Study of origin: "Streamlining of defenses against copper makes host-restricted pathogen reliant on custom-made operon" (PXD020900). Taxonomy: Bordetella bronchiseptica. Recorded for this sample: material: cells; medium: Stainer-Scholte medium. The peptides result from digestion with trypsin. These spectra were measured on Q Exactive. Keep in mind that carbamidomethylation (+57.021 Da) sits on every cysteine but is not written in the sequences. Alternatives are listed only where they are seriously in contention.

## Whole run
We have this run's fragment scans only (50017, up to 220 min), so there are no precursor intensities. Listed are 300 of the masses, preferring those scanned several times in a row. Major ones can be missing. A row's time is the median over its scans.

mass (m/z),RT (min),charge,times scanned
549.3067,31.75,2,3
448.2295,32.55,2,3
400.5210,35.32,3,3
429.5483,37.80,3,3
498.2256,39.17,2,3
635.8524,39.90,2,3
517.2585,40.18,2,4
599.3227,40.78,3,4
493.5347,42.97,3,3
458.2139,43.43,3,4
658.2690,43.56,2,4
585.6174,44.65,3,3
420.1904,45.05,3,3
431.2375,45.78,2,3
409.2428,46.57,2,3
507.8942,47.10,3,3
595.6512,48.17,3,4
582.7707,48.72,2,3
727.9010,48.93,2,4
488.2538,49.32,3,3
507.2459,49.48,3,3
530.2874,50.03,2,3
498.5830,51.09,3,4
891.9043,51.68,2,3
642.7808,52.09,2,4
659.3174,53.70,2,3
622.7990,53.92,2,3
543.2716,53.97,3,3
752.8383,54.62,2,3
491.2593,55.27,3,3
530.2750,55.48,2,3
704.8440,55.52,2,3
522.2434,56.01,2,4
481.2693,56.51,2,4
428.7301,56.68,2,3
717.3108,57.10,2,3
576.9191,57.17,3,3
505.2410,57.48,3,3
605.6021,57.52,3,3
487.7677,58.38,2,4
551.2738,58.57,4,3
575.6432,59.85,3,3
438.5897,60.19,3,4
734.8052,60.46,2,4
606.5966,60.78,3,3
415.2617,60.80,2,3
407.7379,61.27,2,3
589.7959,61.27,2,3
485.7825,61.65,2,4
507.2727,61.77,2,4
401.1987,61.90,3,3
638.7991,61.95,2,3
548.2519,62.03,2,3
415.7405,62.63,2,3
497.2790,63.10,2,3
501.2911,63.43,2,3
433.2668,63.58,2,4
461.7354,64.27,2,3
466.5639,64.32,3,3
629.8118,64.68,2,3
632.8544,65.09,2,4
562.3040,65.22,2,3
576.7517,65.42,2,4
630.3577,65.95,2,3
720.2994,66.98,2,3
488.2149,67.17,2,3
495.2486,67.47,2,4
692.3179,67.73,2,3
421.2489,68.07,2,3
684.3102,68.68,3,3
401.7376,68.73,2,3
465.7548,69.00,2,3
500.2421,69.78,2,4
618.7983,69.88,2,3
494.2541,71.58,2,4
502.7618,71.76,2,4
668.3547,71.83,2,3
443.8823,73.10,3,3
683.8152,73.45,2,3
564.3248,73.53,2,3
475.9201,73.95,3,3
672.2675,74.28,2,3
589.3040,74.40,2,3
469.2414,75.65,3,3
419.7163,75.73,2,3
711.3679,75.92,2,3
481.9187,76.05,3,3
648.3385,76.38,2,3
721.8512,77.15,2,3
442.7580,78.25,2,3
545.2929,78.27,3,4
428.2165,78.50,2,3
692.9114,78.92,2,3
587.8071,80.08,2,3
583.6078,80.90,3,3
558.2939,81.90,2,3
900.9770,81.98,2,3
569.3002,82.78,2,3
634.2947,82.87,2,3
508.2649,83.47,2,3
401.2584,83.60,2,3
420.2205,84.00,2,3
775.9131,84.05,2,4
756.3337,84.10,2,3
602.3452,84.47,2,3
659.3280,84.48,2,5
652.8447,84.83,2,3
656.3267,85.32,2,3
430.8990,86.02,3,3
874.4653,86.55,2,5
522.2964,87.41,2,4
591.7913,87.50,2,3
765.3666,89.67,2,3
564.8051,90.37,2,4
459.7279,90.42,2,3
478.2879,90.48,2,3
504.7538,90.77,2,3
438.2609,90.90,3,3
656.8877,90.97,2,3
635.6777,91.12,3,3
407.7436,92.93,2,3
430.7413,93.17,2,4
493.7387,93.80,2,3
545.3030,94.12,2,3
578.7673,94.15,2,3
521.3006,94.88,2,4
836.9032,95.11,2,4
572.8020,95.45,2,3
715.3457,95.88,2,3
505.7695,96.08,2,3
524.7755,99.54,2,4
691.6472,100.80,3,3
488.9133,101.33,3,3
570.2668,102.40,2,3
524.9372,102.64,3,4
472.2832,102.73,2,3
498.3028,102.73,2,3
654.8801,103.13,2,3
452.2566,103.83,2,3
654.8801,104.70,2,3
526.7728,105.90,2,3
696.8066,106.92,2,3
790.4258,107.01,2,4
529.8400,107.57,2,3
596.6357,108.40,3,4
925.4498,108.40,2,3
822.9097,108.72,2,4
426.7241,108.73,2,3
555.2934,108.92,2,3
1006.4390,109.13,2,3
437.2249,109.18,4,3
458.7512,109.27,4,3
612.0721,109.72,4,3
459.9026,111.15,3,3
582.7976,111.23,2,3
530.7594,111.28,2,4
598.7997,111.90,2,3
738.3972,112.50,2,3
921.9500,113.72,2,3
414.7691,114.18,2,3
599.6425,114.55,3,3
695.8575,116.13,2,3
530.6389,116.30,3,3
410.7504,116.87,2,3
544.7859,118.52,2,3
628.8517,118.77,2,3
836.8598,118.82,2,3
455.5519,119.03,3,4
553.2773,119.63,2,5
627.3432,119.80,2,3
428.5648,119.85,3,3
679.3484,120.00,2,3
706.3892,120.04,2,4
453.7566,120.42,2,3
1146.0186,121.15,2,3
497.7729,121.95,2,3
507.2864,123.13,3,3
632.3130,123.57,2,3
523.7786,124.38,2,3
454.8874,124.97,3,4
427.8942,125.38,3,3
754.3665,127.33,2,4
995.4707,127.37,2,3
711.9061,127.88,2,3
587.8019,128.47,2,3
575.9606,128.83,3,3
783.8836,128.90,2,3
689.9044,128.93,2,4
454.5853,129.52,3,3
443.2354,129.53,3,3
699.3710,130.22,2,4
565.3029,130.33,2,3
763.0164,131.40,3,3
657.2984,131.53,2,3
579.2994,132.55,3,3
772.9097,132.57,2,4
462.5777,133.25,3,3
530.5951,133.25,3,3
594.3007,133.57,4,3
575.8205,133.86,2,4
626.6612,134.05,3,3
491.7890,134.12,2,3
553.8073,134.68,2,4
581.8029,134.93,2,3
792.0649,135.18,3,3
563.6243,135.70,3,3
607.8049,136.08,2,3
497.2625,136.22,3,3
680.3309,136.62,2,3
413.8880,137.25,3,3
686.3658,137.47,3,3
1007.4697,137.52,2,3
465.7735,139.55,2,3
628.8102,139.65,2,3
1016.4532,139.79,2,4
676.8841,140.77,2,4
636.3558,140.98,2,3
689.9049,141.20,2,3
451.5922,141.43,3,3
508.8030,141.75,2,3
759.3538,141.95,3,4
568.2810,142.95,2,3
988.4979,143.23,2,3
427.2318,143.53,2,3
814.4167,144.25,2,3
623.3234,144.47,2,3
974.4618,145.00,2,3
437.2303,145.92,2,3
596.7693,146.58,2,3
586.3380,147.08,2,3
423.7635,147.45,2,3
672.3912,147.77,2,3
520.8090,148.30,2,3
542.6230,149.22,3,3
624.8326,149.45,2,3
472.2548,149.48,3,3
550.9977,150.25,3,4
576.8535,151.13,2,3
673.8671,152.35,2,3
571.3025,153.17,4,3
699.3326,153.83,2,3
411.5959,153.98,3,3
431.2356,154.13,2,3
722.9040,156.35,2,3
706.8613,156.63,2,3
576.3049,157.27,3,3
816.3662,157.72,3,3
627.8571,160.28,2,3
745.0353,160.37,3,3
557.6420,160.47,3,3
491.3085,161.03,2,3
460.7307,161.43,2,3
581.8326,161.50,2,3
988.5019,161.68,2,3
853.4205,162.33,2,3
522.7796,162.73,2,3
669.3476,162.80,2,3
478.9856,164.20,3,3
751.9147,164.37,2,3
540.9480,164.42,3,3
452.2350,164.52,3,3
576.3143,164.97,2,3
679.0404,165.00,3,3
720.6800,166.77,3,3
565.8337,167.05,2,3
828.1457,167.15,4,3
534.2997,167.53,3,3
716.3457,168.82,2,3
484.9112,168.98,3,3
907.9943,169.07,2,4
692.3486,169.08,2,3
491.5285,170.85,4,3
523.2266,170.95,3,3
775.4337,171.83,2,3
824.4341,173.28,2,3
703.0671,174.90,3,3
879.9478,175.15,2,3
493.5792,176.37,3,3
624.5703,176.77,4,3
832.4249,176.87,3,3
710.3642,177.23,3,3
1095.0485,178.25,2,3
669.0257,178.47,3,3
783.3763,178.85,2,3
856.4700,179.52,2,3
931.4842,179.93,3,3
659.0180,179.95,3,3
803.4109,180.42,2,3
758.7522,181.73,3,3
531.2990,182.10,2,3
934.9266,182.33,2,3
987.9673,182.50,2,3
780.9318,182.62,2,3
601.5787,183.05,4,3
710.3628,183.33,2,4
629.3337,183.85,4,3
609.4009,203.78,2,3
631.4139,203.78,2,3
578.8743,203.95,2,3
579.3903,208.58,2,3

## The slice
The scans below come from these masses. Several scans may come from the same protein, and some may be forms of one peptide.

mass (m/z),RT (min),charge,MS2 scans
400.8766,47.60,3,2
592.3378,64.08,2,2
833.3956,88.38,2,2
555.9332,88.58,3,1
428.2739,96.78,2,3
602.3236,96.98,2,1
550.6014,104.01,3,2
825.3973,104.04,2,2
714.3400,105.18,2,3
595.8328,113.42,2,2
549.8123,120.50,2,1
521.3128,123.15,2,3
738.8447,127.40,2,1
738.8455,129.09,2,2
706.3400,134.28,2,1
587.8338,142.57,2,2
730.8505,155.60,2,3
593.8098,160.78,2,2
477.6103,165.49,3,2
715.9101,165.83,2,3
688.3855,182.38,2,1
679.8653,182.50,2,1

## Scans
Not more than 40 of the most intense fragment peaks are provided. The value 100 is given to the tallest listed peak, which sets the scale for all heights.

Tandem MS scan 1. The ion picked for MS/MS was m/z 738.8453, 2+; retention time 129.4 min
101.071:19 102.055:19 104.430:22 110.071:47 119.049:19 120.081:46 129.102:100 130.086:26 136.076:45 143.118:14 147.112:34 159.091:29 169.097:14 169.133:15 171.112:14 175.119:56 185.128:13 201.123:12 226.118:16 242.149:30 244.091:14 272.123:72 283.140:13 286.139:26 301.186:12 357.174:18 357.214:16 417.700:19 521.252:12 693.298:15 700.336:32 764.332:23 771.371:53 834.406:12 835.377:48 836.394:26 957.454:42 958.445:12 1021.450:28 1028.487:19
Proposed sequence: VGDLAWAAGDM[Oxidation]QAR 0.99
Marked peaks:
101.071 19 immonium Q
102.055 19 unknown
104.430 22 unknown
110.071 47 unknown
119.049 19 unknown
120.081 46 unknown
129.102 100 a2
130.086 26 unknown
136.076 45 unknown
143.118 14 unknown
147.112 34 unknown
159.091 29 immonium W
169.097 14 unknown
169.133 15 unknown
171.112 14 unknown
175.119 56 y1
185.128 13 unknown
201.123 12 unknown
226.118 16 unknown
242.149 30 unknown
244.091 14 int AGD
272.123 72 b3
283.140 13 unknown
286.139 26 int GDL
301.186 12 unknown
357.174 18 int GDLA
357.214 16 unknown
417.700 19 unknown
521.252 12 y4
693.298 15 y6
700.336 32 y7-CH4SO
764.332 23 y7
771.371 53 y8-CH4SO
834.406 12 unknown
835.377 48 y8
836.394 26 unknown
957.454 42 y9-CH4SO
958.445 12 unknown
1021.450 28 y9
1028.487 19 y10-CH4SO

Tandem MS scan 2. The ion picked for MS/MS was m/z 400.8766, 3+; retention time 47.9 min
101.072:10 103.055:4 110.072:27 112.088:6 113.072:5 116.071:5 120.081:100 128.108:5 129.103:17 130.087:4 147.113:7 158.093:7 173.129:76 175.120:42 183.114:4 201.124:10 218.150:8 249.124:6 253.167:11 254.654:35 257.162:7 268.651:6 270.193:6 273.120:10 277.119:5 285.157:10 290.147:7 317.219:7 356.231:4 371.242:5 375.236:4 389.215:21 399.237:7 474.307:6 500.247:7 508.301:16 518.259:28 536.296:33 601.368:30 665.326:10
Proposed sequence: LREHFEVDR 0.99
Marked peaks:
101.072 10 unknown
103.055 4 unknown
110.072 27 immonium H
112.088 6 immonium R-NH3
113.072 5 unknown
116.071 5 unknown
120.081 100 immonium F
128.108 5 unknown
129.103 17 unknown
130.087 4 unknown
147.113 7 unknown
158.093 7 y1-NH3
173.129 76 unknown
175.120 42 y1
183.114 4 unknown
201.124 10 unknown
218.150 8 unknown
249.124 6 int FE-CO
253.167 11 b2-NH3
254.654 35 unknown
257.162 7 unknown
268.651 6 b4++
270.193 6 b2
273.120 10 y2-NH3
277.119 5 int FE
285.157 10 unknown
290.147 7 y2
317.219 7 unknown
356.231 4 unknown
371.242 5 a3
375.236 4 unknown
389.215 21 y3
399.237 7 b3
474.307 6 unknown
500.247 7 y4-H2O
508.301 16 a4
518.259 28 y4
536.296 33 b4
601.368 30 unknown
665.326 10 y5

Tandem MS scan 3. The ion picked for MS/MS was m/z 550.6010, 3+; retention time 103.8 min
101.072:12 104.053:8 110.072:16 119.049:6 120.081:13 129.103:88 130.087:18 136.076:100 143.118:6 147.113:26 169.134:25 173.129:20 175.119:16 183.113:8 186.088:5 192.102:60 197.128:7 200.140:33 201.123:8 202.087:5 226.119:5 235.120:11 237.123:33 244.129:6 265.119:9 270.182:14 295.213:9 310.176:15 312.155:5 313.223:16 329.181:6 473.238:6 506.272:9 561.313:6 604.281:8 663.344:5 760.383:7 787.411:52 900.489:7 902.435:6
Proposed sequence: YTPVDKDQVMYYK 0.90
Marked peaks:
101.072 12 immonium Q
104.053 8 immonium M
110.072 16 unknown
119.049 6 unknown
120.081 13 unknown
129.103 88 y1-H2O
130.087 18 y1-NH3
136.076 100 immonium Y
143.118 6 unknown
147.113 26 y1
169.134 25 unknown
173.129 20 unknown
175.119 16 unknown
183.113 8 unknown
186.088 5 unknown
192.102 60 unknown
197.128 7 unknown
200.140 33 unknown
201.123 8 unknown
202.087 5 unknown
226.119 5 unknown
235.120 11 unknown
237.123 33 y3++
244.129 6 unknown
265.119 9 b2
270.182 14 unknown
295.213 9 unknown
310.176 15 y2
312.155 5 int PVD
313.223 16 unknown
329.181 6 unknown
473.238 6 y3
506.272 9 unknown
561.313 6 unknown
604.281 8 y4
663.344 5 unknown
760.383 7 unknown
787.411 52 unknown
900.489 7 unknown
902.435 6 unknown
Likely co-fragmented peptide: AKIPESWLR [z=2] - y1 175.119, b2 200.140, b3 313.223, y4 561.313, y6 787.411, y7 900.489

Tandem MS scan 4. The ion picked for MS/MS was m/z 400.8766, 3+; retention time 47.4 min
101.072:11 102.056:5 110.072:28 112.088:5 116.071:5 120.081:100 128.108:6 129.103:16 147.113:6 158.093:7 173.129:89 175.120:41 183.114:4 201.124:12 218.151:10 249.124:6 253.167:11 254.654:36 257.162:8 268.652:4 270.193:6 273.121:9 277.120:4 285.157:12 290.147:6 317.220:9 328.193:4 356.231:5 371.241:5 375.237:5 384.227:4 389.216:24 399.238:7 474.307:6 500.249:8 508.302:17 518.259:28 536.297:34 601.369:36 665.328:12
Same precursor as scan 2. Shared peaks include that scan's b3, b4, b4++, y1, y2, y3, y4 and y5.
Proposed sequence: LREHFEVDR 0.99
Marked peaks:
101.072 11 unknown
102.056 5 immonium E
110.072 28 immonium H
112.088 5 immonium R-NH3
116.071 5 unknown
120.081 100 immonium F
128.108 6 unknown
129.103 16 unknown
147.113 6 unknown
158.093 7 y1-NH3
173.129 89 unknown
175.120 41 y1
183.114 4 unknown
201.124 12 unknown
218.151 10 unknown
249.124 6 int FE-CO
253.167 11 b2-NH3
254.654 36 unknown
257.162 8 unknown
268.652 4 b4++
270.193 6 b2
273.121 9 y2-NH3
277.120 4 int FE
285.157 12 unknown
290.147 6 y2
317.220 9 unknown
328.193 4 unknown
356.231 5 unknown
371.241 5 a3
375.237 5 unknown
384.227 4 unknown
389.216 24 y3
399.238 7 b3
474.307 6 unknown
500.249 8 y4-H2O
508.302 17 a4
518.259 28 y4
536.297 34 b4
601.369 36 unknown
665.328 12 y5

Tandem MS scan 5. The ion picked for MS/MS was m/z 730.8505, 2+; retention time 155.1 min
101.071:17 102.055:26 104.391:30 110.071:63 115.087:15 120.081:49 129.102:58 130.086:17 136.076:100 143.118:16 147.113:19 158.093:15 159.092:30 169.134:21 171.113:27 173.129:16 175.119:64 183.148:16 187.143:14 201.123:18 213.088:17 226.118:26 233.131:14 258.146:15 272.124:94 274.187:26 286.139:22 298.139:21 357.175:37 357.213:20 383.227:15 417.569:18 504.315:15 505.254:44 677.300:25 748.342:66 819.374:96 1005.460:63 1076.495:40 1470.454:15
Against scan 1, this peptide measures about 15.99 Da lighter. The peaks in common include scan 1's b3 and y1. Shifted by that mass: scan 1's y4 to 505.254, y6 to 677.300, y7 to 748.342, y8 to 819.374, y9 to 1005.460.
Proposed sequence: VGDLAWAAGDMQAR 0.99
Marked peaks:
101.071 17 immonium Q
102.055 26 unknown
104.391 30 unknown
110.071 63 unknown
115.087 15 unknown
120.081 49 unknown
129.102 58 a2
130.086 17 unknown
136.076 100 unknown
143.118 16 unknown
147.113 19 unknown
158.093 15 y1-NH3
159.092 30 immonium W
169.134 21 unknown
171.113 27 unknown
173.129 16 unknown
175.119 64 y1
183.148 16 unknown
187.143 14 unknown
201.123 18 unknown
213.088 17 unknown
226.118 26 unknown
233.131 14 unknown
258.146 15 unknown
272.124 94 b3
274.187 26 unknown
286.139 22 int GDL
298.139 21 unknown
357.175 37 int GDLA
357.213 20 unknown
383.227 15 unknown
417.569 18 unknown
504.315 15 unknown
505.254 44 y4
677.300 25 y6
748.342 66 y7
819.374 96 y8
1005.460 63 y9
1076.495 40 y10
1470.454 15 unknown

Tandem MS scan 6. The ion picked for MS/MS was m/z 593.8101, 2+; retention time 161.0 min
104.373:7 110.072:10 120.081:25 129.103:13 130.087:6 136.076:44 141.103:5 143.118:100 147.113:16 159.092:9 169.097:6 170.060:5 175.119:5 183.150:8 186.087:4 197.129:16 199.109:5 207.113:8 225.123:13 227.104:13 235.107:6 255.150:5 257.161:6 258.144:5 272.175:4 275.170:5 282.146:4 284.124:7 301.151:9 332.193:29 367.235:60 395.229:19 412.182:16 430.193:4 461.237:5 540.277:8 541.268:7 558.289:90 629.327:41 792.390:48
Proposed sequence: [Gln->pyro-Glu]-QIGIYAPEGQK 0.99
Marked peaks:
104.373 7 unknown
110.072 10 unknown
120.081 25 unknown
129.103 13 y1-H2O
130.087 6 y1-NH3
136.076 44 immonium Y
141.103 5 int AP-CO
143.118 100 unknown
147.113 16 y1
159.092 9 unknown
169.097 6 int AP
170.060 5 unknown
175.119 5 unknown
183.150 8 unknown
186.087 4 int GQ
197.129 16 a2
199.109 5 int PE-CO
207.113 8 b2-H2O
225.123 13 b2
227.104 13 int PE
235.107 6 int YA
255.150 5 unknown
257.161 6 y2-H2O
258.144 5 y2-NH3
272.175 4 unknown
275.170 5 y2
282.146 4 b3
284.124 7 int PEG
301.151 9 unknown
332.193 29 y3
367.235 60 a4
395.229 19 b4
412.182 16 int PEGQ
430.193 4 unknown
461.237 5 y4
540.277 8 b5-H2O
541.268 7 b5-NH3
558.289 90 b5
629.327 41 b6
792.390 48 y7

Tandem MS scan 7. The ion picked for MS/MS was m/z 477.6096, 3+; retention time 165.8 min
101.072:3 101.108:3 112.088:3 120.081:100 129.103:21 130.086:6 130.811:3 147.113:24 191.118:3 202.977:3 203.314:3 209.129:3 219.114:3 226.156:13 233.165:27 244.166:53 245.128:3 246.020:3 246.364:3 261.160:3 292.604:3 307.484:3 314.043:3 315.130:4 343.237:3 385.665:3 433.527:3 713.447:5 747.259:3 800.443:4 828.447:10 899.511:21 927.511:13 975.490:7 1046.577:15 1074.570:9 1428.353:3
Proposed sequence: LFADQIRPFVPK 0.90
Marked peaks:
101.072 3 immonium Q
101.108 3 immonium K
112.088 3 immonium R-NH3
120.081 100 immonium F
129.103 21 y1-H2O
130.086 6 y1-NH3
130.811 3 unknown
147.113 24 y1
191.118 3 int FA-CO
202.977 3 unknown
203.314 3 unknown
209.129 3 unknown
219.114 3 int FA
226.156 13 y2-H2O
233.165 27 a2
244.166 53 y2
245.128 3 int PF
246.020 3 unknown
246.364 3 unknown
261.160 3 b2
292.604 3 unknown
307.484 3 unknown
314.043 3 unknown
315.130 4 int ADQ
343.237 3 y3
385.665 3 unknown
433.527 3 unknown
713.447 5 unknown
747.259 3 unknown
800.443 4 unknown
828.447 10 unknown
899.511 21 unknown
927.511 13 unknown
975.490 7 unknown
1046.577 15 unknown
1074.570 9 unknown
1428.353 3 unknown

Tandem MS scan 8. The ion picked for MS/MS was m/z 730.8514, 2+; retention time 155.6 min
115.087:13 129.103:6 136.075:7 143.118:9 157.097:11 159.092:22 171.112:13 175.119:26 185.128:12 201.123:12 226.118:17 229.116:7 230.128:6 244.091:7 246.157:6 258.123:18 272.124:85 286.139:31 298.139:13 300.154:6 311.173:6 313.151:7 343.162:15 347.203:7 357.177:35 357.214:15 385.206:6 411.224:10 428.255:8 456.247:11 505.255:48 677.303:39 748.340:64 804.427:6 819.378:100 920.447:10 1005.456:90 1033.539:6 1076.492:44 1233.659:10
Same precursor as scan 5. The peaks in common include that scan's b3, y1, y4, y6, y7, y8, y9 and y10.
Proposed sequence: VGDLAWAAGDMQAR 0.99
Marked peaks:
115.087 13 unknown
129.103 6 a2
136.075 7 unknown
143.118 9 unknown
157.097 11 b2
159.092 22 immonium W
171.112 13 unknown
175.119 26 y1
185.128 12 int LA
201.123 12 int DL-CO
226.118 17 unknown
229.116 7 int DL
230.128 6 int AW-CO
244.091 7 int AGD
246.157 6 y2
258.123 18 int AW
272.124 85 b3
286.139 31 int GDL
298.139 13 unknown
300.154 6 int DLA
311.173 6 unknown
313.151 7 unknown
343.162 15 unknown
347.203 7 unknown
357.177 35 int GDLA
357.214 15 a4
385.206 6 b4
411.224 10 unknown
428.255 8 unknown
456.247 11 b5
505.255 48 y4
677.303 39 y6
748.340 64 y7
804.427 6 unknown
819.378 100 y8
920.447 10 unknown
1005.456 90 y9
1033.539 6 unknown
1076.492 44 y10
1233.659 10 unknown

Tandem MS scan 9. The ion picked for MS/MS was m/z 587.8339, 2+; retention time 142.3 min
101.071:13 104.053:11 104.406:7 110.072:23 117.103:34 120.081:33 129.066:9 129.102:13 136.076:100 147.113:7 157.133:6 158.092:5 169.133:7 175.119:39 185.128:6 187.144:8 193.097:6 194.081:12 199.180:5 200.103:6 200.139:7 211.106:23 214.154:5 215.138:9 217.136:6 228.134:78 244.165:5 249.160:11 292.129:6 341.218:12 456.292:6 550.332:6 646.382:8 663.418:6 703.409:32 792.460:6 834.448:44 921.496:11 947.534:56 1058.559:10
Proposed sequence: VQLMGSGTILR 0.99
Marked peaks:
101.071 13 immonium Q
104.053 11 immonium M
104.406 7 unknown
110.072 23 unknown
117.103 34 unknown
120.081 33 unknown
129.066 9 unknown
129.102 13 unknown
136.076 100 unknown
147.113 7 unknown
157.133 6 unknown
158.092 5 y1-NH3
169.133 7 unknown
175.119 39 y1
185.128 6 unknown
187.144 8 int TI-CO
193.097 6 unknown
194.081 12 unknown
199.180 5 unknown
200.103 6 unknown
200.139 7 a2
211.106 23 b2-NH3
214.154 5 unknown
215.138 9 int TI
217.136 6 unknown
228.134 78 b2
244.165 5 unknown
249.160 11 unknown
292.129 6 unknown
341.218 12 b3
456.292 6 unknown
550.332 6 unknown
646.382 8 y6
663.418 6 unknown
703.409 32 y7
792.460 6 unknown
834.448 44 y8
921.496 11 unknown
947.534 56 y9
1058.559 10 y10-NH3
Likely co-fragmented peptide: AGYLAQTHEELLVYR [z=3] - b2 129.066, b3 292.129, y4 550.332, y5 663.418, y6 792.460

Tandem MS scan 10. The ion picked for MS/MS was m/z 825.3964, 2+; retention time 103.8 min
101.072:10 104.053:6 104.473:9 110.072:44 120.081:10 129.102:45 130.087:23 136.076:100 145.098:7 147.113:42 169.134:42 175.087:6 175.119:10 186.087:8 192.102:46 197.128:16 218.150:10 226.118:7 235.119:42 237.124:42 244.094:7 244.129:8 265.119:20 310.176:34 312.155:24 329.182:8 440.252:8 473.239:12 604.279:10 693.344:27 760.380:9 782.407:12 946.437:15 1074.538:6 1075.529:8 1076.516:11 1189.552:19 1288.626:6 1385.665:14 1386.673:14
Same neutral mass as scan 3, at another charge and at about the same time. Recurring here: scan 3's b2, y1, y2, y3 and y4.
Proposed sequence: YTPVDKDQVMYYK 0.99
Marked peaks:
101.072 10 immonium Q
104.053 6 immonium M
104.473 9 unknown
110.072 44 unknown
120.081 10 unknown
129.102 45 y1-H2O
130.087 23 y1-NH3
136.076 100 immonium Y
145.098 7 unknown
147.113 42 y1
169.134 42 int PV-CO
175.087 6 unknown
175.119 10 unknown
186.087 8 unknown
192.102 46 unknown
197.128 16 int PV
218.150 10 unknown
226.118 7 unknown
235.119 42 unknown
237.124 42 a2
244.094 7 int DQ
244.129 8 int DK
265.119 20 b2
310.176 34 y2
312.155 24 int PVD
329.182 8 unknown
440.252 8 int PVDK
473.239 12 y3
604.279 10 y4
693.344 27 y11++
760.380 9 unknown
782.407 12 unknown
946.437 15 y7
1074.538 6 y8
1075.529 8 unknown
1076.516 11 unknown
1189.552 19 y9
1288.626 6 y10
1385.665 14 unknown
1386.673 14 unknown

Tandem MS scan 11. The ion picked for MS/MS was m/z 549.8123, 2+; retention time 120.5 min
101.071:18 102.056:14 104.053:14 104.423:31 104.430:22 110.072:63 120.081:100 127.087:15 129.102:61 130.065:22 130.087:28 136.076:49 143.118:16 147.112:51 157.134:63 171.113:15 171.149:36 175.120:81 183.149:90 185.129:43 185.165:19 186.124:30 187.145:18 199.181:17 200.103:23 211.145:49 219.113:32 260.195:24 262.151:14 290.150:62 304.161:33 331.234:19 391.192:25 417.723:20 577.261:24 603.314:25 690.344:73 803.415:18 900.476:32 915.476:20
Proposed sequence: VVPILADESR 0.99
Marked peaks:
101.071 18 unknown
102.056 14 immonium E
104.053 14 unknown
104.423 31 unknown
104.430 22 unknown
110.072 63 unknown
120.081 100 unknown
127.087 15 unknown
129.102 61 unknown
130.065 22 unknown
130.087 28 unknown
136.076 49 unknown
143.118 16 unknown
147.112 51 unknown
157.134 63 unknown
171.113 15 unknown
171.149 36 a2
175.120 81 y1
183.149 90 unknown
185.129 43 unknown
185.165 19 unknown
186.124 30 unknown
187.145 18 unknown
199.181 17 unknown
200.103 23 unknown
211.145 49 unknown
219.113 32 unknown
260.195 24 unknown
262.151 14 y2
290.150 62 unknown
304.161 33 unknown
331.234 19 unknown
391.192 25 y3
417.723 20 unknown
577.261 24 y5
603.314 25 unknown
690.344 73 y6
803.415 18 y7
900.476 32 y8
915.476 20 unknown

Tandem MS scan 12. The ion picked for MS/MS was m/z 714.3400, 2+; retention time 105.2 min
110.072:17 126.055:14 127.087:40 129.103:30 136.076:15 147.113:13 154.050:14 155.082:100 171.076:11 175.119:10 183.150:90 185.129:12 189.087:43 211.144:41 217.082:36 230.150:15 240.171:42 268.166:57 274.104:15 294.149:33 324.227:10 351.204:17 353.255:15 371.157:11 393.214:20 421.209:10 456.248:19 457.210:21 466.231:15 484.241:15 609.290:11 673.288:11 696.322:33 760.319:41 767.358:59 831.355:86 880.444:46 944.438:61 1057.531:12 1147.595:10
Proposed sequence: SEGPIIASTDYM[Oxidation]K 0.99
Marked peaks:
110.072 17 unknown
126.055 14 unknown
127.087 40 unknown
129.103 30 y1-H2O
136.076 15 immonium Y
147.113 13 y1
154.050 14 unknown
155.082 100 unknown
171.076 11 unknown
175.119 10 unknown
183.150 90 unknown
185.129 12 unknown
189.087 43 a2
211.144 41 unknown
217.082 36 b2
230.150 15 y2-CH4SO
240.171 42 unknown
268.166 57 int GPI
274.104 15 b3
294.149 33 y2
324.227 10 int PII
351.204 17 unknown
353.255 15 unknown
371.157 11 b4
393.214 20 y3-CH4SO
421.209 10 unknown
456.248 19 a5
457.210 21 y3
466.231 15 b5-H2O
484.241 15 b5
609.290 11 y5-CH4SO
673.288 11 y5
696.322 33 y6-CH4SO
760.319 41 y6
767.358 59 y7-CH4SO
831.355 86 y7
880.444 46 y8-CH4SO
944.438 61 y8
1057.531 12 y9
1147.595 10 y11-CH4SO

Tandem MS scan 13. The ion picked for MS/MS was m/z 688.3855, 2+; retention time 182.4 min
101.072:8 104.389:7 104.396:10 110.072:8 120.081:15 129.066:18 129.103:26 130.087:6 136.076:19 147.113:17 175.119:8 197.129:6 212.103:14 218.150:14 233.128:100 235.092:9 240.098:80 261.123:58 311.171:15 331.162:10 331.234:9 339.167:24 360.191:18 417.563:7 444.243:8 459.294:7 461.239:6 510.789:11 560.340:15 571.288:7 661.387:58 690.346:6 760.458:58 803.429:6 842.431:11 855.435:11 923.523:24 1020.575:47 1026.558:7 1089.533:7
Proposed sequence: QQVPYVTTQLAK 0.99
Marked peaks:
101.072 8 a1
104.389 7 unknown
104.396 10 unknown
110.072 8 unknown
120.081 15 unknown
129.066 18 unknown
129.103 26 y1-H2O
130.087 6 y1-NH3
136.076 19 immonium Y
147.113 17 y1
175.119 8 unknown
197.129 6 int VP
212.103 14 unknown
218.150 14 y2
233.128 100 int PY-CO
235.092 9 unknown
240.098 80 b2-NH3
261.123 58 int PY
311.171 15 unknown
331.162 10 int TTQ
331.234 9 y3
339.167 24 b3-NH3
360.191 18 int VPY
417.563 7 unknown
444.243 8 int TTQL
459.294 7 y4
461.239 6 int PYVT
510.789 11 y9++
560.340 15 y5
571.288 7 unknown
661.387 58 y6
690.346 6 int PYVTTQ
760.458 58 y7
803.429 6 unknown
842.431 11 unknown
855.435 11 unknown
923.523 24 y8
1020.575 47 y9
1026.558 7 unknown
1089.533 7 unknown

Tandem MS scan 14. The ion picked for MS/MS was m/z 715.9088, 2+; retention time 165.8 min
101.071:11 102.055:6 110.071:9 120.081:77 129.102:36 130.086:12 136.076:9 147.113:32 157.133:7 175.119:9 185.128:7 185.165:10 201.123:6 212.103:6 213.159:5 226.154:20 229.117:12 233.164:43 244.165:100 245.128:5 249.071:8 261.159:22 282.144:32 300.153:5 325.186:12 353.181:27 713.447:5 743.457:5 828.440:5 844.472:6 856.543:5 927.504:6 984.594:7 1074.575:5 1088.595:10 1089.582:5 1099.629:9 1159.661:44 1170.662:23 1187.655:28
Same neutral mass as scan 7, at another charge and at about the same time. Shared peaks include scan 7's b2, y1 and y2.
Proposed sequence: LFADQIRPFVPK 0.99
Marked peaks:
101.071 11 immonium Q
102.055 6 unknown
110.071 9 unknown
120.081 77 immonium F
129.102 36 y1-H2O
130.086 12 y1-NH3
136.076 9 unknown
147.113 32 y1
157.133 7 unknown
175.119 9 unknown
185.128 7 unknown
185.165 10 unknown
201.123 6 unknown
212.103 6 unknown
213.159 5 unknown
226.154 20 y2-H2O
229.117 12 unknown
233.164 43 a2
244.165 100 y2
245.128 5 int PF
249.071 8 unknown
261.159 22 b2
282.144 32 unknown
300.153 5 unknown
325.186 12 unknown
353.181 27 unknown
713.447 5 unknown
743.457 5 y6
828.440 5 unknown
844.472 6 b7
856.543 5 y7
927.504 6 unknown
984.594 7 y8
1074.575 5 unknown
1088.595 10 b9
1089.582 5 unknown
1099.629 9 y9
1159.661 44 a10
1170.662 23 y10
1187.655 28 b10

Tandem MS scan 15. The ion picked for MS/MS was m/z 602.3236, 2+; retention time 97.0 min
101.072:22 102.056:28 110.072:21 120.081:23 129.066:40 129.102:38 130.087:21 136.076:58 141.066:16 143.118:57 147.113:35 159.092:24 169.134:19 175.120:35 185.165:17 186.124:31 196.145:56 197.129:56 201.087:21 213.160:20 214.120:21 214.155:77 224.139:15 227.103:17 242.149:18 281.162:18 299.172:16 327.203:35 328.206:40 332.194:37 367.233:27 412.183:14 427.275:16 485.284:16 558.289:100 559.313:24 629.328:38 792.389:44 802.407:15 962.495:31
Compared with scan 6, this peptide measures about 17.03 Da heavier. The peaks in common include scan 6's y1, y3 and y7. Moved by the same mass: that scan's b2 to 242.149, b3 to 299.172.
Proposed sequence: QIGIYAPEGQK 0.99
Marked peaks:
101.072 22 a1
102.056 28 immonium E
110.072 21 unknown
120.081 23 unknown
129.066 40 unknown
129.102 38 y1-H2O
130.087 21 y1-NH3
136.076 58 immonium Y
141.066 16 unknown
143.118 57 unknown
147.113 35 y1
159.092 24 unknown
169.134 19 unknown
175.120 35 unknown
185.165 17 unknown
186.124 31 unknown
196.145 56 unknown
197.129 56 unknown
201.087 21 unknown
213.160 20 unknown
214.120 21 unknown
214.155 77 a2
224.139 15 b2-H2O
227.103 17 int PE
242.149 18 b2
281.162 18 b3-H2O
299.172 16 b3
327.203 35 unknown
328.206 40 unknown
332.194 37 y3
367.233 27 unknown
412.183 14 int PEGQ
427.275 16 unknown
485.284 16 unknown
558.289 100 y5
559.313 24 unknown
629.328 38 y6
792.389 44 y7
802.407 15 unknown
962.495 31 y9

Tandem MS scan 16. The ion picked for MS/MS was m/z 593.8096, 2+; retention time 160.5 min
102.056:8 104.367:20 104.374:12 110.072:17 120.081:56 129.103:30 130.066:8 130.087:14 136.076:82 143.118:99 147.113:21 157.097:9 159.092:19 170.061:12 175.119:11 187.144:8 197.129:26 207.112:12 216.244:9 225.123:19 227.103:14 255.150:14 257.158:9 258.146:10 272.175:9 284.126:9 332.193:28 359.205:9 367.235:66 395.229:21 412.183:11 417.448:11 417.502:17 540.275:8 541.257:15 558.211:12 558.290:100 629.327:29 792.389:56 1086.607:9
Same precursor as scan 6. Shared peaks include scan 6's b2, b4, b5, b6, y1, y3 and y7.
Proposed sequence: [Gln->pyro-Glu]-QIGIYAPEGQK 0.99
Marked peaks:
102.056 8 immonium E
104.367 20 unknown
104.374 12 unknown
110.072 17 unknown
120.081 56 unknown
129.103 30 y1-H2O
130.066 8 unknown
130.087 14 y1-NH3
136.076 82 immonium Y
143.118 99 unknown
147.113 21 y1
157.097 9 unknown
159.092 19 unknown
170.061 12 unknown
175.119 11 unknown
187.144 8 unknown
197.129 26 a2
207.112 12 b2-H2O
216.244 9 unknown
225.123 19 b2
227.103 14 int PE
255.150 14 unknown
257.158 9 y2-H2O
258.146 10 y2-NH3
272.175 9 unknown
284.126 9 int PEG
332.193 28 y3
359.205 9 unknown
367.235 66 a4
395.229 21 b4
412.183 11 int PEGQ
417.448 11 unknown
417.502 17 unknown
540.275 8 unknown
541.257 15 unknown
558.211 12 unknown
558.290 100 b5
629.327 29 b6
792.389 56 y7
1086.607 9 unknown

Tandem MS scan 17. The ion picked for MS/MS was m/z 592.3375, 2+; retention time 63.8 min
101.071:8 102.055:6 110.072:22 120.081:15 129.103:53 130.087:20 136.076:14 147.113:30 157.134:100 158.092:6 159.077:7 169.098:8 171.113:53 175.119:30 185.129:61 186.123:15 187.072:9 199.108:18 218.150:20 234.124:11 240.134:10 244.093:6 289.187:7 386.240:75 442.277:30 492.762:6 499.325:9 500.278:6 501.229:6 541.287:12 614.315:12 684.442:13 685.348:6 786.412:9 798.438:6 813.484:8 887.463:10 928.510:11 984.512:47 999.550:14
Proposed sequence: ALADEGKIPAAK 0.99
Marked peaks:
101.071 8 unknown
102.055 6 immonium E
110.072 22 unknown
120.081 15 unknown
129.103 53 y1-H2O
130.087 20 y1-NH3
136.076 14 unknown
147.113 30 y1
157.134 100 a2
158.092 6 unknown
159.077 7 int AD-CO
169.098 8 int PA
171.113 53 unknown
175.119 30 unknown
185.129 61 b2
186.123 15 int GK
187.072 9 int AD
199.108 18 unknown
218.150 20 y2
234.124 11 unknown
240.134 10 int PAA
244.093 6 unknown
289.187 7 y3
386.240 75 y4
442.277 30 unknown
492.762 6 unknown
499.325 9 y5
500.278 6 y10++
501.229 6 unknown
541.287 12 unknown
614.315 12 unknown
684.442 13 y7
685.348 6 b7
786.412 9 unknown
798.438 6 b8
813.484 8 y8
887.463 10 unknown
928.510 11 y9
984.512 47 unknown
999.550 14 y10

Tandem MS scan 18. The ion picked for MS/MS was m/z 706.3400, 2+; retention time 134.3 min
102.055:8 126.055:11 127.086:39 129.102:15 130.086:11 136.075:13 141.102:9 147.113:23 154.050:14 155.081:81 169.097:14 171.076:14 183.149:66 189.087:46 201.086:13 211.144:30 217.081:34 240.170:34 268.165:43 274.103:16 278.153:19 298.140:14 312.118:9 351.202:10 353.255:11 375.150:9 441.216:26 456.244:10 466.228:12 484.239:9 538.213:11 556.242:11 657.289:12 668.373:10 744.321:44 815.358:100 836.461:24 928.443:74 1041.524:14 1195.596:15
Against scan 12, this peptide measures about 16.00 Da lighter. Recurring here: that scan's b2, b3, b5 and y1. Moved by the same mass: scan 12's y2 to 278.153, y3 to 441.216, y5 to 657.289, y6 to 744.321, y7 to 815.358.
Proposed sequence: SEGPIIASTDYMK 0.99
Marked peaks:
102.055 8 immonium E
126.055 11 unknown
127.086 39 int GP-CO
129.102 15 y1-H2O
130.086 11 y1-NH3
136.075 13 immonium Y
141.102 9 unknown
147.113 23 y1
154.050 14 unknown
155.081 81 int GP
169.097 14 unknown
171.076 14 unknown
183.149 66 int PI-CO
189.087 46 a2
201.086 13 unknown
211.144 30 int PI
217.081 34 b2
240.170 34 unknown
268.165 43 int GPI
274.103 16 b3
278.153 19 y2
298.140 14 unknown
312.118 9 unknown
351.202 10 unknown
353.255 11 unknown
375.150 9 int ASTD
441.216 26 y3
456.244 10 a5
466.228 12 b5-H2O
484.239 9 b5
538.213 11 unknown
556.242 11 y4
657.289 12 y5
668.373 10 unknown
744.321 44 y6
815.358 100 y7
836.461 24 unknown
928.443 74 y8
1041.524 14 y9
1195.596 15 y11

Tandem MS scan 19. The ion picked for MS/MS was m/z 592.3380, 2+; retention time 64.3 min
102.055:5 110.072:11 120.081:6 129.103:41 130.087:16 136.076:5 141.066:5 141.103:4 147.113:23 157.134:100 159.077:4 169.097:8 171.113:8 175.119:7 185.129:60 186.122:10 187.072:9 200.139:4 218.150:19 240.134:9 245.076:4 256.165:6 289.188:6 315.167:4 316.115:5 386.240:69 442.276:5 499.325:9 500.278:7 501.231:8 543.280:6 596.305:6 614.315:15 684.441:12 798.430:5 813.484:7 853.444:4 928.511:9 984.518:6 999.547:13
The same precursor as scan 17. The peaks in common include scan 17's y3, y4, y5, y7, y8, y9, y10 and y10++.
Proposed sequence: ALADEGKIPAAK 0.99
Marked peaks:
102.055 5 immonium E
110.072 11 unknown
120.081 6 unknown
129.103 41 y1-H2O
130.087 16 y1-NH3
136.076 5 unknown
141.066 5 unknown
141.103 4 int PA-CO
147.113 23 y1
157.134 100 a2
159.077 4 int AD-CO
169.097 8 int PA
171.113 8 unknown
175.119 7 unknown
185.129 60 b2
186.122 10 int GK
187.072 9 int AD
200.139 4 y2-H2O
218.150 19 y2
240.134 9 int PAA
245.076 4 int DE
256.165 6 b3
289.188 6 y3
315.167 4 int EGK
316.115 5 int ADE
386.240 69 y4
442.276 5 unknown
499.325 9 y5
500.278 7 y10++
501.231 8 unknown
543.280 6 unknown
596.305 6 unknown
614.315 15 unknown
684.441 12 y7
798.430 5 b8
813.484 7 y8
853.444 4 unknown
928.511 9 y9
984.518 6 unknown
999.547 13 y10

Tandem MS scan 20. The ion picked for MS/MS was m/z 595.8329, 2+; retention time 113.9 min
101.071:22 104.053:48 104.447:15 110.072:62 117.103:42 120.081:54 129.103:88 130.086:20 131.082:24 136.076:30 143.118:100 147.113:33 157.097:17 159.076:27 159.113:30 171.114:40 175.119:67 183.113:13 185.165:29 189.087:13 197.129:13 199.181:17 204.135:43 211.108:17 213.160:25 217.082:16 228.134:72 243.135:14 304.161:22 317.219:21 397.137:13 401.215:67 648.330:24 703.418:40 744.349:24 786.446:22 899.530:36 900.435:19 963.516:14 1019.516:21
Relative to scan 9, the neutral mass is about 16.00 Da heavier. Shared peaks include scan 9's b2, y1 and y7. Moved by the same mass: scan 9's y9 to 963.516.
Proposed sequence: VQLM[Oxidation]GSGTILR 0.90
Marked peaks:
101.071 22 immonium Q
104.053 48 immonium M
104.447 15 unknown
110.072 62 unknown
117.103 42 unknown
120.081 54 unknown
129.103 88 unknown
130.086 20 unknown
131.082 24 unknown
136.076 30 unknown
143.118 100 unknown
147.113 33 unknown
157.097 17 unknown
159.076 27 unknown
159.113 30 unknown
171.114 40 unknown
175.119 67 y1
183.113 13 unknown
185.165 29 unknown
189.087 13 unknown
197.129 13 unknown
199.181 17 unknown
204.135 43 unknown
211.108 17 b2-NH3
213.160 25 unknown
217.082 16 unknown
228.134 72 b2
243.135 14 unknown
304.161 22 unknown
317.219 21 unknown
397.137 13 unknown
401.215 67 unknown
648.330 24 unknown
703.418 40 y7
744.349 24 unknown
786.446 22 y8-CH4SO
899.530 36 y9-CH4SO
900.435 19 unknown
963.516 14 y9
1019.516 21 unknown

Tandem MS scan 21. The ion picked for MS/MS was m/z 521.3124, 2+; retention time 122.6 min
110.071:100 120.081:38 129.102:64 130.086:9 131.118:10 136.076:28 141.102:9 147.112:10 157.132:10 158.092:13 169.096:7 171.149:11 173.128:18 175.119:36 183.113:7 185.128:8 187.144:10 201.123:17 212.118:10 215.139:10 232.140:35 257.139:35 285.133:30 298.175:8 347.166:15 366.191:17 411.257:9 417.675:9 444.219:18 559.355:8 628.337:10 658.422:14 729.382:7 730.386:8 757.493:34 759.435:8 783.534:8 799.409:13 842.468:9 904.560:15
Proposed sequence: HFVVLASLR 0.99
Marked peaks:
110.071 100 immonium H
120.081 38 immonium F
129.102 64 unknown
130.086 9 unknown
131.118 10 unknown
136.076 28 unknown
141.102 9 unknown
147.112 10 unknown
157.132 10 int LA-CO
158.092 13 y1-NH3
169.096 7 unknown
171.149 11 unknown
173.128 18 int SL-CO
175.119 36 y1
183.113 7 int SL-H2O
185.128 8 int LA
187.144 10 unknown
201.123 17 int SL
212.118 10 unknown
215.139 10 unknown
232.140 35 unknown
257.139 35 a2
285.133 30 b2
298.175 8 unknown
347.166 15 unknown
366.191 17 b3-H2O
411.257 9 unknown
417.675 9 unknown
444.219 18 unknown
559.355 8 y5
628.337 10 unknown
658.422 14 y6
729.382 7 unknown
730.386 8 unknown
757.493 34 y7
759.435 8 unknown
783.534 8 unknown
799.409 13 unknown
842.468 9 unknown
904.560 15 y8

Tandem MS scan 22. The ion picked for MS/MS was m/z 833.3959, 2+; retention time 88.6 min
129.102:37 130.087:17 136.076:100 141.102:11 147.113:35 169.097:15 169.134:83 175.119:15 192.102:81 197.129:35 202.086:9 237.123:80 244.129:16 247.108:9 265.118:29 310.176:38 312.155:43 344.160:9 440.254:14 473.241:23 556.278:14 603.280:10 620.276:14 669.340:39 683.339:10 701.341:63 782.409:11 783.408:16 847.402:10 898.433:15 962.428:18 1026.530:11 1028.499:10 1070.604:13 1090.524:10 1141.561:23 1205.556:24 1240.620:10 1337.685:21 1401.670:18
Against scan 3, this peptide measures about 16.00 Da heavier. The peaks in common include scan 3's b2, y1, y2 and y3. Moved by the same mass: scan 3's y4 to 620.276.
Proposed sequence: YTPVDKDQVM[Oxidation]YYK 0.99
Marked peaks:
129.102 37 y1-H2O
130.087 17 y1-NH3
136.076 100 immonium Y
141.102 11 unknown
147.113 35 y1
169.097 15 unknown
169.134 83 int PV-CO
175.119 15 unknown
192.102 81 unknown
197.129 35 int PV
202.086 9 unknown
237.123 80 a2
244.129 16 int DK
247.108 9 b2-H2O
265.118 29 b2
310.176 38 y2
312.155 43 int PVD
344.160 9 b3-H2O
440.254 14 int PVDK
473.241 23 y3
556.278 14 y4-CH4SO
603.280 10 y9++
620.276 14 y4
669.340 39 y11-CH4SO++
683.339 10 int PVDKDQ
701.341 63 y11++
782.409 11 unknown
783.408 16 y6-CH4SO
847.402 10 y6
898.433 15 y7-CH4SO
962.428 18 y7
1026.530 11 y8-CH4SO
1028.499 10 b9-H2O
1070.604 13 unknown
1090.524 10 y8
1141.561 23 y9-CH4SO
1205.556 24 y9
1240.620 10 y10-CH4SO
1337.685 21 unknown
1401.670 18 y11

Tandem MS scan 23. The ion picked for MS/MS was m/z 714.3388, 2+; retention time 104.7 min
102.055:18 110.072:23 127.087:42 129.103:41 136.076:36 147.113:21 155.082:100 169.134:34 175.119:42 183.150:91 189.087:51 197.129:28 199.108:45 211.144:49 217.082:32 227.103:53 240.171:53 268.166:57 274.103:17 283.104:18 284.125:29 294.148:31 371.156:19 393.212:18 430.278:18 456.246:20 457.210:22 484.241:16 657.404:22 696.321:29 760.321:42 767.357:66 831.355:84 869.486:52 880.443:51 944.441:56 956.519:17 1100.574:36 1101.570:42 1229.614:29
Same precursor as scan 12. Recurring here: scan 12's b4, b5, y1, y2, y3, y6, y7 and y8.
Proposed sequence: SEGPIIASTDYM[Oxidation]K 0.99
Marked peaks:
102.055 18 immonium E
110.072 23 unknown
127.087 42 unknown
129.103 41 y1-H2O
136.076 36 immonium Y
147.113 21 y1
155.082 100 unknown
169.134 34 unknown
175.119 42 unknown
183.150 91 unknown
189.087 51 a2
197.129 28 unknown
199.108 45 unknown
211.144 49 unknown
217.082 32 b2
227.103 53 unknown
240.171 53 unknown
268.166 57 int GPI
274.103 17 b3
283.104 18 unknown
284.125 29 int EGP
294.148 31 y2
371.156 19 b4
393.212 18 y3-CH4SO
430.278 18 unknown
456.246 20 a5
457.210 22 y3
484.241 16 b5
657.404 22 unknown
696.321 29 y6-CH4SO
760.321 42 y6
767.357 66 y7-CH4SO
831.355 84 y7
869.486 52 unknown
880.443 51 y8-CH4SO
944.441 56 y8
956.519 17 unknown
1100.574 36 unknown
1101.570 42 unknown
1229.614 29 unknown
Likely co-fragmented peptide: VPEGSSPDQVAALR [z=2] - y1 175.119, b2 197.129, y4 430.278, y6 657.404, y8 869.486, y9 956.519, y11 1100.574, y12 1229.614

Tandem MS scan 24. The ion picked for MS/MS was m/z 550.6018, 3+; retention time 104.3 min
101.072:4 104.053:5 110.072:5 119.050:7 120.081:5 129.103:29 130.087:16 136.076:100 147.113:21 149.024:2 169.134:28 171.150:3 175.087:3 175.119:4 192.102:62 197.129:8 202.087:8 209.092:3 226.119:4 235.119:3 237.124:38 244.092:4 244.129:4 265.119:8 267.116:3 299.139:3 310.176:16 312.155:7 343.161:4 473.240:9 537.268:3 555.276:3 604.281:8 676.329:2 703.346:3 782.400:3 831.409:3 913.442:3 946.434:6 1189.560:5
The same precursor as scan 3. Shared peaks include scan 3's b2, y1, y2, y3, y3++ and y4.
Proposed sequence: YTPVDKDQVMYYK 0.99
Marked peaks:
101.072 4 immonium Q
104.053 5 immonium M
110.072 5 unknown
119.050 7 unknown
120.081 5 unknown
129.103 29 y1-H2O
130.087 16 y1-NH3
136.076 100 immonium Y
147.113 21 y1
149.024 2 unknown
169.134 28 int PV-CO
171.150 3 unknown
175.087 3 unknown
175.119 4 unknown
192.102 62 unknown
197.129 8 int PV
202.087 8 unknown
209.092 3 unknown
226.119 4 unknown
235.119 3 unknown
237.124 38 y3++
244.092 4 int DQ
244.129 4 int DK
265.119 8 b2
267.116 3 unknown
299.139 3 unknown
310.176 16 y2
312.155 7 int PVD
343.161 4 int DQV
473.240 9 y3
537.268 3 unknown
555.276 3 int PVDKD
604.281 8 y4
676.329 2 unknown
703.346 3 y5
782.400 3 unknown
831.409 3 y6
913.442 3 unknown
946.434 6 y7
1189.560 5 y9

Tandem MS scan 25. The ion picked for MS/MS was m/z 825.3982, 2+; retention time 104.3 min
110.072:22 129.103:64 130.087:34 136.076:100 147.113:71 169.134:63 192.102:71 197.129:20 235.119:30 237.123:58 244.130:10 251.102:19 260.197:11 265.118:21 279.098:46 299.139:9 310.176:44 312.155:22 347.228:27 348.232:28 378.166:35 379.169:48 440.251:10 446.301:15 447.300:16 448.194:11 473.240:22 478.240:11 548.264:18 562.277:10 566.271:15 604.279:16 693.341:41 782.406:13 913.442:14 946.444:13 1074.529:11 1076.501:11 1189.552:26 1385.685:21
Same neutral mass as scan 3, in a different charge state. The peaks in common include scan 3's b2, y1, y2, y3 and y4.
Proposed sequence: YTPVDKDQVMYYK 0.99
Marked peaks:
110.072 22 unknown
129.103 64 y1-H2O
130.087 34 y1-NH3
136.076 100 immonium Y
147.113 71 y1
169.134 63 int PV-CO
192.102 71 unknown
197.129 20 int PV
235.119 30 unknown
237.123 58 a2
244.130 10 int DK
251.102 19 unknown
260.197 11 unknown
265.118 21 b2
279.098 46 unknown
299.139 9 unknown
310.176 44 y2
312.155 22 int PVD
347.228 27 unknown
348.232 28 unknown
378.166 35 unknown
379.169 48 unknown
440.251 10 int PVDK
446.301 15 unknown
447.300 16 unknown
448.194 11 unknown
473.240 22 y3
478.240 11 unknown
548.264 18 unknown
562.277 10 unknown
566.271 15 unknown
604.279 16 y4
693.341 41 y11++
782.406 13 unknown
913.442 14 unknown
946.444 13 y7
1074.529 11 y8
1076.501 11 unknown
1189.552 26 y9
1385.685 21 y11

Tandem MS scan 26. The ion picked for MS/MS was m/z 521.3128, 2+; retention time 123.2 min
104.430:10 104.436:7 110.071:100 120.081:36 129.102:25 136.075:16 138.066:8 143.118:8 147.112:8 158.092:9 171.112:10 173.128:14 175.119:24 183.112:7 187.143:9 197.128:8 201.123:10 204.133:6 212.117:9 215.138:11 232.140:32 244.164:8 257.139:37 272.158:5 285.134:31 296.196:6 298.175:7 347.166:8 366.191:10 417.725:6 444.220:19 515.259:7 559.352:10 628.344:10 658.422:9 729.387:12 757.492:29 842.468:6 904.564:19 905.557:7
Same precursor as scan 21. The peaks in common include that scan's b2, y1, y5, y6, y7 and y8.
Proposed sequence: HFVVLASLR 0.99
Marked peaks:
104.430 10 unknown
104.436 7 unknown
110.071 100 immonium H
120.081 36 immonium F
129.102 25 unknown
136.075 16 unknown
138.066 8 unknown
143.118 8 unknown
147.112 8 unknown
158.092 9 y1-NH3
171.112 10 unknown
173.128 14 int SL-CO
175.119 24 y1
183.112 7 int SL-H2O
187.143 9 unknown
197.128 8 unknown
201.123 10 int SL
204.133 6 unknown
212.117 9 unknown
215.138 11 unknown
232.140 32 unknown
244.164 8 unknown
257.139 37 a2
272.158 5 int LAS
285.134 31 b2
296.196 6 unknown
298.175 7 unknown
347.166 8 unknown
366.191 10 b3-H2O
417.725 6 unknown
444.220 19 unknown
515.259 7 unknown
559.352 10 y5
628.344 10 unknown
658.422 9 y6
729.387 12 unknown
757.492 29 y7
842.468 6 unknown
904.564 19 y8
905.557 7 unknown

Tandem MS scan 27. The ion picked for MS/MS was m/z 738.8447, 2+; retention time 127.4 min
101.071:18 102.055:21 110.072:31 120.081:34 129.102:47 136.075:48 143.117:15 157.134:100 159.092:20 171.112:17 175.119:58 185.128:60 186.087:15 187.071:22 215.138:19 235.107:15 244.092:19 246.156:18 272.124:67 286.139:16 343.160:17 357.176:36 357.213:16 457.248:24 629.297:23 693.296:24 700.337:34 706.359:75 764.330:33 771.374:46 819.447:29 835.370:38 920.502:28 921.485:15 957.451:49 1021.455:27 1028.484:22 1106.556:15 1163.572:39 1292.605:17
Same precursor as scan 1, but 2 min earlier. Shared peaks include that scan's b3, y1, y6, y7, y8 and y9.
Proposed sequence: VGDLAWAAGDM[Oxidation]QAR 0.99
Marked peaks:
101.071 18 immonium Q
102.055 21 unknown
110.072 31 unknown
120.081 34 unknown
129.102 47 a2
136.075 48 unknown
143.117 15 unknown
157.134 100 unknown
159.092 20 immonium W
171.112 17 unknown
175.119 58 y1
185.128 60 unknown
186.087 15 unknown
187.071 22 unknown
215.138 19 unknown
235.107 15 unknown
244.092 19 int AGD
246.156 18 y2
272.124 67 b3
286.139 16 int GDL
343.160 17 unknown
357.176 36 int GDLA
357.213 16 unknown
457.248 24 y4-CH4SO
629.297 23 y6-CH4SO
693.296 24 y6
700.337 34 y7-CH4SO
706.359 75 unknown
764.330 33 y7
771.374 46 y8-CH4SO
819.447 29 unknown
835.370 38 y8
920.502 28 unknown
921.485 15 unknown
957.451 49 y9-CH4SO
1021.455 27 y9
1028.484 22 y10-CH4SO
1106.556 15 unknown
1163.572 39 unknown
1292.605 17 unknown
Likely co-fragmented peptide: ALEGGETLGQFQAR [z=2] - b2 185.128, y6 706.359, y7 819.447, y10 1106.556, y11 1163.572

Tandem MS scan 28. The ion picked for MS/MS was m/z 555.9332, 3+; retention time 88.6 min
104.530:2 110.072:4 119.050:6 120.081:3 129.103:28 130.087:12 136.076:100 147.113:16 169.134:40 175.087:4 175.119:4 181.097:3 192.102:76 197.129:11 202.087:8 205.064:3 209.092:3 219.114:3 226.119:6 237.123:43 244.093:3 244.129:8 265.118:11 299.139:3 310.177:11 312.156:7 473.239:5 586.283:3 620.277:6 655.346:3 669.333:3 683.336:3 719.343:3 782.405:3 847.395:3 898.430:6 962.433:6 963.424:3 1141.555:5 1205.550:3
The same neutral mass as scan 22, at another charge and at about the same time. Recurring here: scan 22's b2, y1, y2, y3, y4, y6, y7 and y9.
Proposed sequence: YTPVDKDQVM[Oxidation]YYK 0.99
Marked peaks:
104.530 2 unknown
110.072 4 unknown
119.050 6 unknown
120.081 3 unknown
129.103 28 y1-H2O
130.087 12 y1-NH3
136.076 100 immonium Y
147.113 16 y1
169.134 40 int PV-CO
175.087 4 unknown
175.119 4 unknown
181.097 3 unknown
192.102 76 unknown
197.129 11 int PV
202.087 8 unknown
205.064 3 unknown
209.092 3 unknown
219.114 3 unknown
226.119 6 unknown
237.123 43 y3++
244.093 3 int DQ
244.129 8 int DK
265.118 11 b2
299.139 3 unknown
310.177 11 y2
312.156 7 int PVD
473.239 5 y3
586.283 3 unknown
620.277 6 y4
655.346 3 y5-CH4SO
669.333 3 unknown
683.336 3 int PVDKDQ
719.343 3 y5
782.405 3 unknown
847.395 3 y6
898.430 6 y7-CH4SO
962.433 6 y7
963.424 3 unknown
1141.555 5 y9-CH4SO
1205.550 3 y9

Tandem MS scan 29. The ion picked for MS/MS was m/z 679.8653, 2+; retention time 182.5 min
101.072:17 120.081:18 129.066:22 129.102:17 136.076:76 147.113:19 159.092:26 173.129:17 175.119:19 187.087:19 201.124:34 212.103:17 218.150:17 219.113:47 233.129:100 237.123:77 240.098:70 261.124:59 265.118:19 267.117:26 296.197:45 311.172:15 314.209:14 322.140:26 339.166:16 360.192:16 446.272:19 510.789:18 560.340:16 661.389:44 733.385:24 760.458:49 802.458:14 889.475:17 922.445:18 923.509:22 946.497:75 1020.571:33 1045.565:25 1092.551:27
Compared with scan 13, the neutral mass is about 17.04 Da lighter. Shared peaks include scan 13's y1, y2, y5, y6, y7, y9 and y9++.
Proposed sequence: [Gln->pyro-Glu]-QQVPYVTTQLAK 0.90
Marked peaks:
101.072 17 immonium Q
120.081 18 unknown
129.066 22 unknown
129.102 17 y1-H2O
136.076 76 immonium Y
147.113 19 y1
159.092 26 unknown
173.129 17 unknown
175.119 19 unknown
187.087 19 unknown
201.124 34 y2-NH3
212.103 17 a2
218.150 17 y2
219.113 47 unknown
233.129 100 unknown
237.123 77 unknown
240.098 70 b2
261.124 59 unknown
265.118 19 unknown
267.117 26 unknown
296.197 45 unknown
311.172 15 a3
314.209 14 y3-NH3
322.140 26 b3-NH3
339.166 16 b3
360.192 16 int VPY
446.272 19 unknown
510.789 18 y9++
560.340 16 y5
661.389 44 y6
733.385 24 unknown
760.458 49 y7
802.458 14 unknown
889.475 17 unknown
922.445 18 unknown
923.509 22 unknown
946.497 75 unknown
1020.571 33 y9
1045.565 25 unknown
1092.551 27 unknown
Likely co-fragmented peptide: ISLVGGVTADLTGR [z=2] - y1 175.119, y4 446.272, y7 733.385, y9 889.475, y10 946.497, y11 1045.565

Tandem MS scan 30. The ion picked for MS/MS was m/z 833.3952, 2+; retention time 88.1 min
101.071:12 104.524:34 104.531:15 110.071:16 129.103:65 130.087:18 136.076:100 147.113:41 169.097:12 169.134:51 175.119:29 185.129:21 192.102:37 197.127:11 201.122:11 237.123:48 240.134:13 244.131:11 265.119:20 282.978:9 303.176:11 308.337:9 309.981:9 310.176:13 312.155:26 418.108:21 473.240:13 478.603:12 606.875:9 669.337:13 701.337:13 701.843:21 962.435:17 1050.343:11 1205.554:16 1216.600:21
The same precursor as scan 22. The peaks in common include scan 22's b2, y1, y2, y3, y7, y9 and y11++.
Proposed sequence: YTPVDKDQVM[Oxidation]YYK 0.99
Marked peaks:
101.071 12 immonium Q
104.524 34 unknown
104.531 15 unknown
110.071 16 unknown
129.103 65 y1-H2O
130.087 18 y1-NH3
136.076 100 immonium Y
147.113 41 y1
169.097 12 unknown
169.134 51 unknown
175.119 29 unknown
185.129 21 unknown
192.102 37 unknown
197.127 11 unknown
201.122 11 unknown
237.123 48 a2
240.134 13 unknown
244.131 11 unknown
265.119 20 b2
282.978 9 unknown
303.176 11 unknown
308.337 9 unknown
309.981 9 unknown
310.176 13 y2
312.155 26 int PVD
418.108 21 unknown
473.240 13 y3
478.603 12 unknown
606.875 9 unknown
669.337 13 y11-CH4SO++
701.337 13 y11++
701.843 21 y11++ M+1
962.435 17 y7
1050.343 11 unknown
1205.554 16 y9
1216.600 21 unknown

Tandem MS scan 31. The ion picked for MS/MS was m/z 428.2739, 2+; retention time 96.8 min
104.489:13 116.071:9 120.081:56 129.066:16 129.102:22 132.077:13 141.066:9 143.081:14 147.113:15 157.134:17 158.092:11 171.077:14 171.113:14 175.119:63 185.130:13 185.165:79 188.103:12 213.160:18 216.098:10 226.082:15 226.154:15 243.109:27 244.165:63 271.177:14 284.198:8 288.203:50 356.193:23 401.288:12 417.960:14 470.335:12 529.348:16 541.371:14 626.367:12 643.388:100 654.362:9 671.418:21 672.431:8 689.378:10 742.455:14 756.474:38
Proposed sequence: VLNQILR 0.99
Marked peaks:
104.489 13 unknown
116.071 9 unknown
120.081 56 unknown
129.066 16 unknown
129.102 22 unknown
132.077 13 unknown
141.066 9 unknown
143.081 14 unknown
147.113 15 unknown
157.134 17 unknown
158.092 11 y1-NH3
171.077 14 unknown
171.113 14 unknown
175.119 63 y1
185.130 13 unknown
185.165 79 a2
188.103 12 unknown
213.160 18 b2
216.098 10 unknown
226.082 15 unknown
226.154 15 unknown
243.109 27 int NQ
244.165 63 unknown
271.177 14 y2-NH3
284.198 8 unknown
288.203 50 y2
356.193 23 int LNQ
401.288 12 y3
417.960 14 unknown
470.335 12 unknown
529.348 16 y4
541.371 14 unknown
626.367 12 y5-NH3
643.388 100 y5
654.362 9 unknown
671.418 21 unknown
672.431 8 unknown
689.378 10 unknown
742.455 14 unknown
756.474 38 y6

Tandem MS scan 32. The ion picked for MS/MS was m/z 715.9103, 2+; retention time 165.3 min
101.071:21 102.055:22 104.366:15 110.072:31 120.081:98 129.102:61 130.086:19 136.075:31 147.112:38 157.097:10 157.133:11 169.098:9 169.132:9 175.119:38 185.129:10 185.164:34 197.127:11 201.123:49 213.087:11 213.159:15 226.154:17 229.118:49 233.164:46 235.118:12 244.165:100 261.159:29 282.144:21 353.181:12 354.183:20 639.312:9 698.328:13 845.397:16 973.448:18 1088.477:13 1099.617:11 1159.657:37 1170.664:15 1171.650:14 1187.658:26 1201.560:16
The same neutral mass as scan 7, in a different charge state and at about the same time. The peaks in common include scan 7's b2, y1 and y2.
Proposed sequence: LFADQIRPFVPK 0.90
Marked peaks:
101.071 21 immonium Q
102.055 22 unknown
104.366 15 unknown
110.072 31 unknown
120.081 98 immonium F
129.102 61 y1-H2O
130.086 19 y1-NH3
136.075 31 unknown
147.112 38 y1
157.097 10 unknown
157.133 11 unknown
169.098 9 unknown
169.132 9 unknown
175.119 38 unknown
185.129 10 unknown
185.164 34 unknown
197.127 11 unknown
201.123 49 unknown
213.087 11 unknown
213.159 15 unknown
226.154 17 y2-H2O
229.118 49 unknown
233.164 46 a2
235.118 12 unknown
244.165 100 y2
261.159 29 b2
282.144 21 unknown
353.181 12 unknown
354.183 20 unknown
639.312 9 unknown
698.328 13 unknown
845.397 16 unknown
973.448 18 unknown
1088.477 13 unknown
1099.617 11 y9
1159.657 37 a10
1170.664 15 y10
1171.650 14 unknown
1187.658 26 b10
1201.560 16 unknown
Likely co-fragmented peptide: VELDGAFMYTQR [z=2] - y1 175.119, b2 229.118, y5 698.328, y6 845.397, y8 973.448, y9 1088.477, y10 1201.560

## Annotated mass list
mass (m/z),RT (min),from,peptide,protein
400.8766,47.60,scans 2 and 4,LREHFEVDR,aceE
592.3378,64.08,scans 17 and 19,ALADEGKIPAAK,aceE
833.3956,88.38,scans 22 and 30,YTPVDKDQVM[Oxidation]YYK,aceE
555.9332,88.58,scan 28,YTPVDKDQVM[Oxidation]YYK,aceE
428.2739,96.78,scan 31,VLNQILR,aceE
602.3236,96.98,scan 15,QIGIYAPEGQK,aceE
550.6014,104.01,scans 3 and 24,YTPVDKDQVMYYK,aceE
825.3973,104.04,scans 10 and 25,YTPVDKDQVMYYK,aceE
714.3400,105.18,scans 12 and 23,SEGPIIASTDYM[Oxidation]K,aceE
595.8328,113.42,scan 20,VQLM[Oxidation]GSGTILR,aceE
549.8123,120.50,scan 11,VVPILADESR,aceE
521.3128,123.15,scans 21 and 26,HFVVLASLR,aceE
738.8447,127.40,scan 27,VGDLAWAAGDM[Oxidation]QAR,aceE
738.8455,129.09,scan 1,VGDLAWAAGDM[Oxidation]QAR,aceE
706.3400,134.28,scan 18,SEGPIIASTDYMK,aceE
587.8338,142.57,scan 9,VQLMGSGTILR,aceE
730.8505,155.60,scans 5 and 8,VGDLAWAAGDMQAR,aceE
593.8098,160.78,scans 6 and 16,[Gln->pyro-Glu]-QIGIYAPEGQK,aceE
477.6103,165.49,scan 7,LFADQIRPFVPK,aceE
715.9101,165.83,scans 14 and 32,LFADQIRPFVPK,aceE
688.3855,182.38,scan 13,QQVPYVTTQLAK,aceE
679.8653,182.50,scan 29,[Gln->pyro-Glu]-QQVPYVTTQLAK,aceE

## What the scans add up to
- Scans 1, 2, 3, 4, 5, 6, 7, 8, 9, 10, 11, 12, 13, 14, 15, 16, 17, 18, 19, 20, 21, 22, 23, 24, 25, 26, 27, 28, 29, 30, 31 and 32: 12 peptides of Pyruvate dehydrogenase E1 component (aceE, A0ABR4RFW5). These scans cover residues 514-520, 528-537, 547-570, 620-633, 738-748, 795-831 and 852-881 of its 901 residues.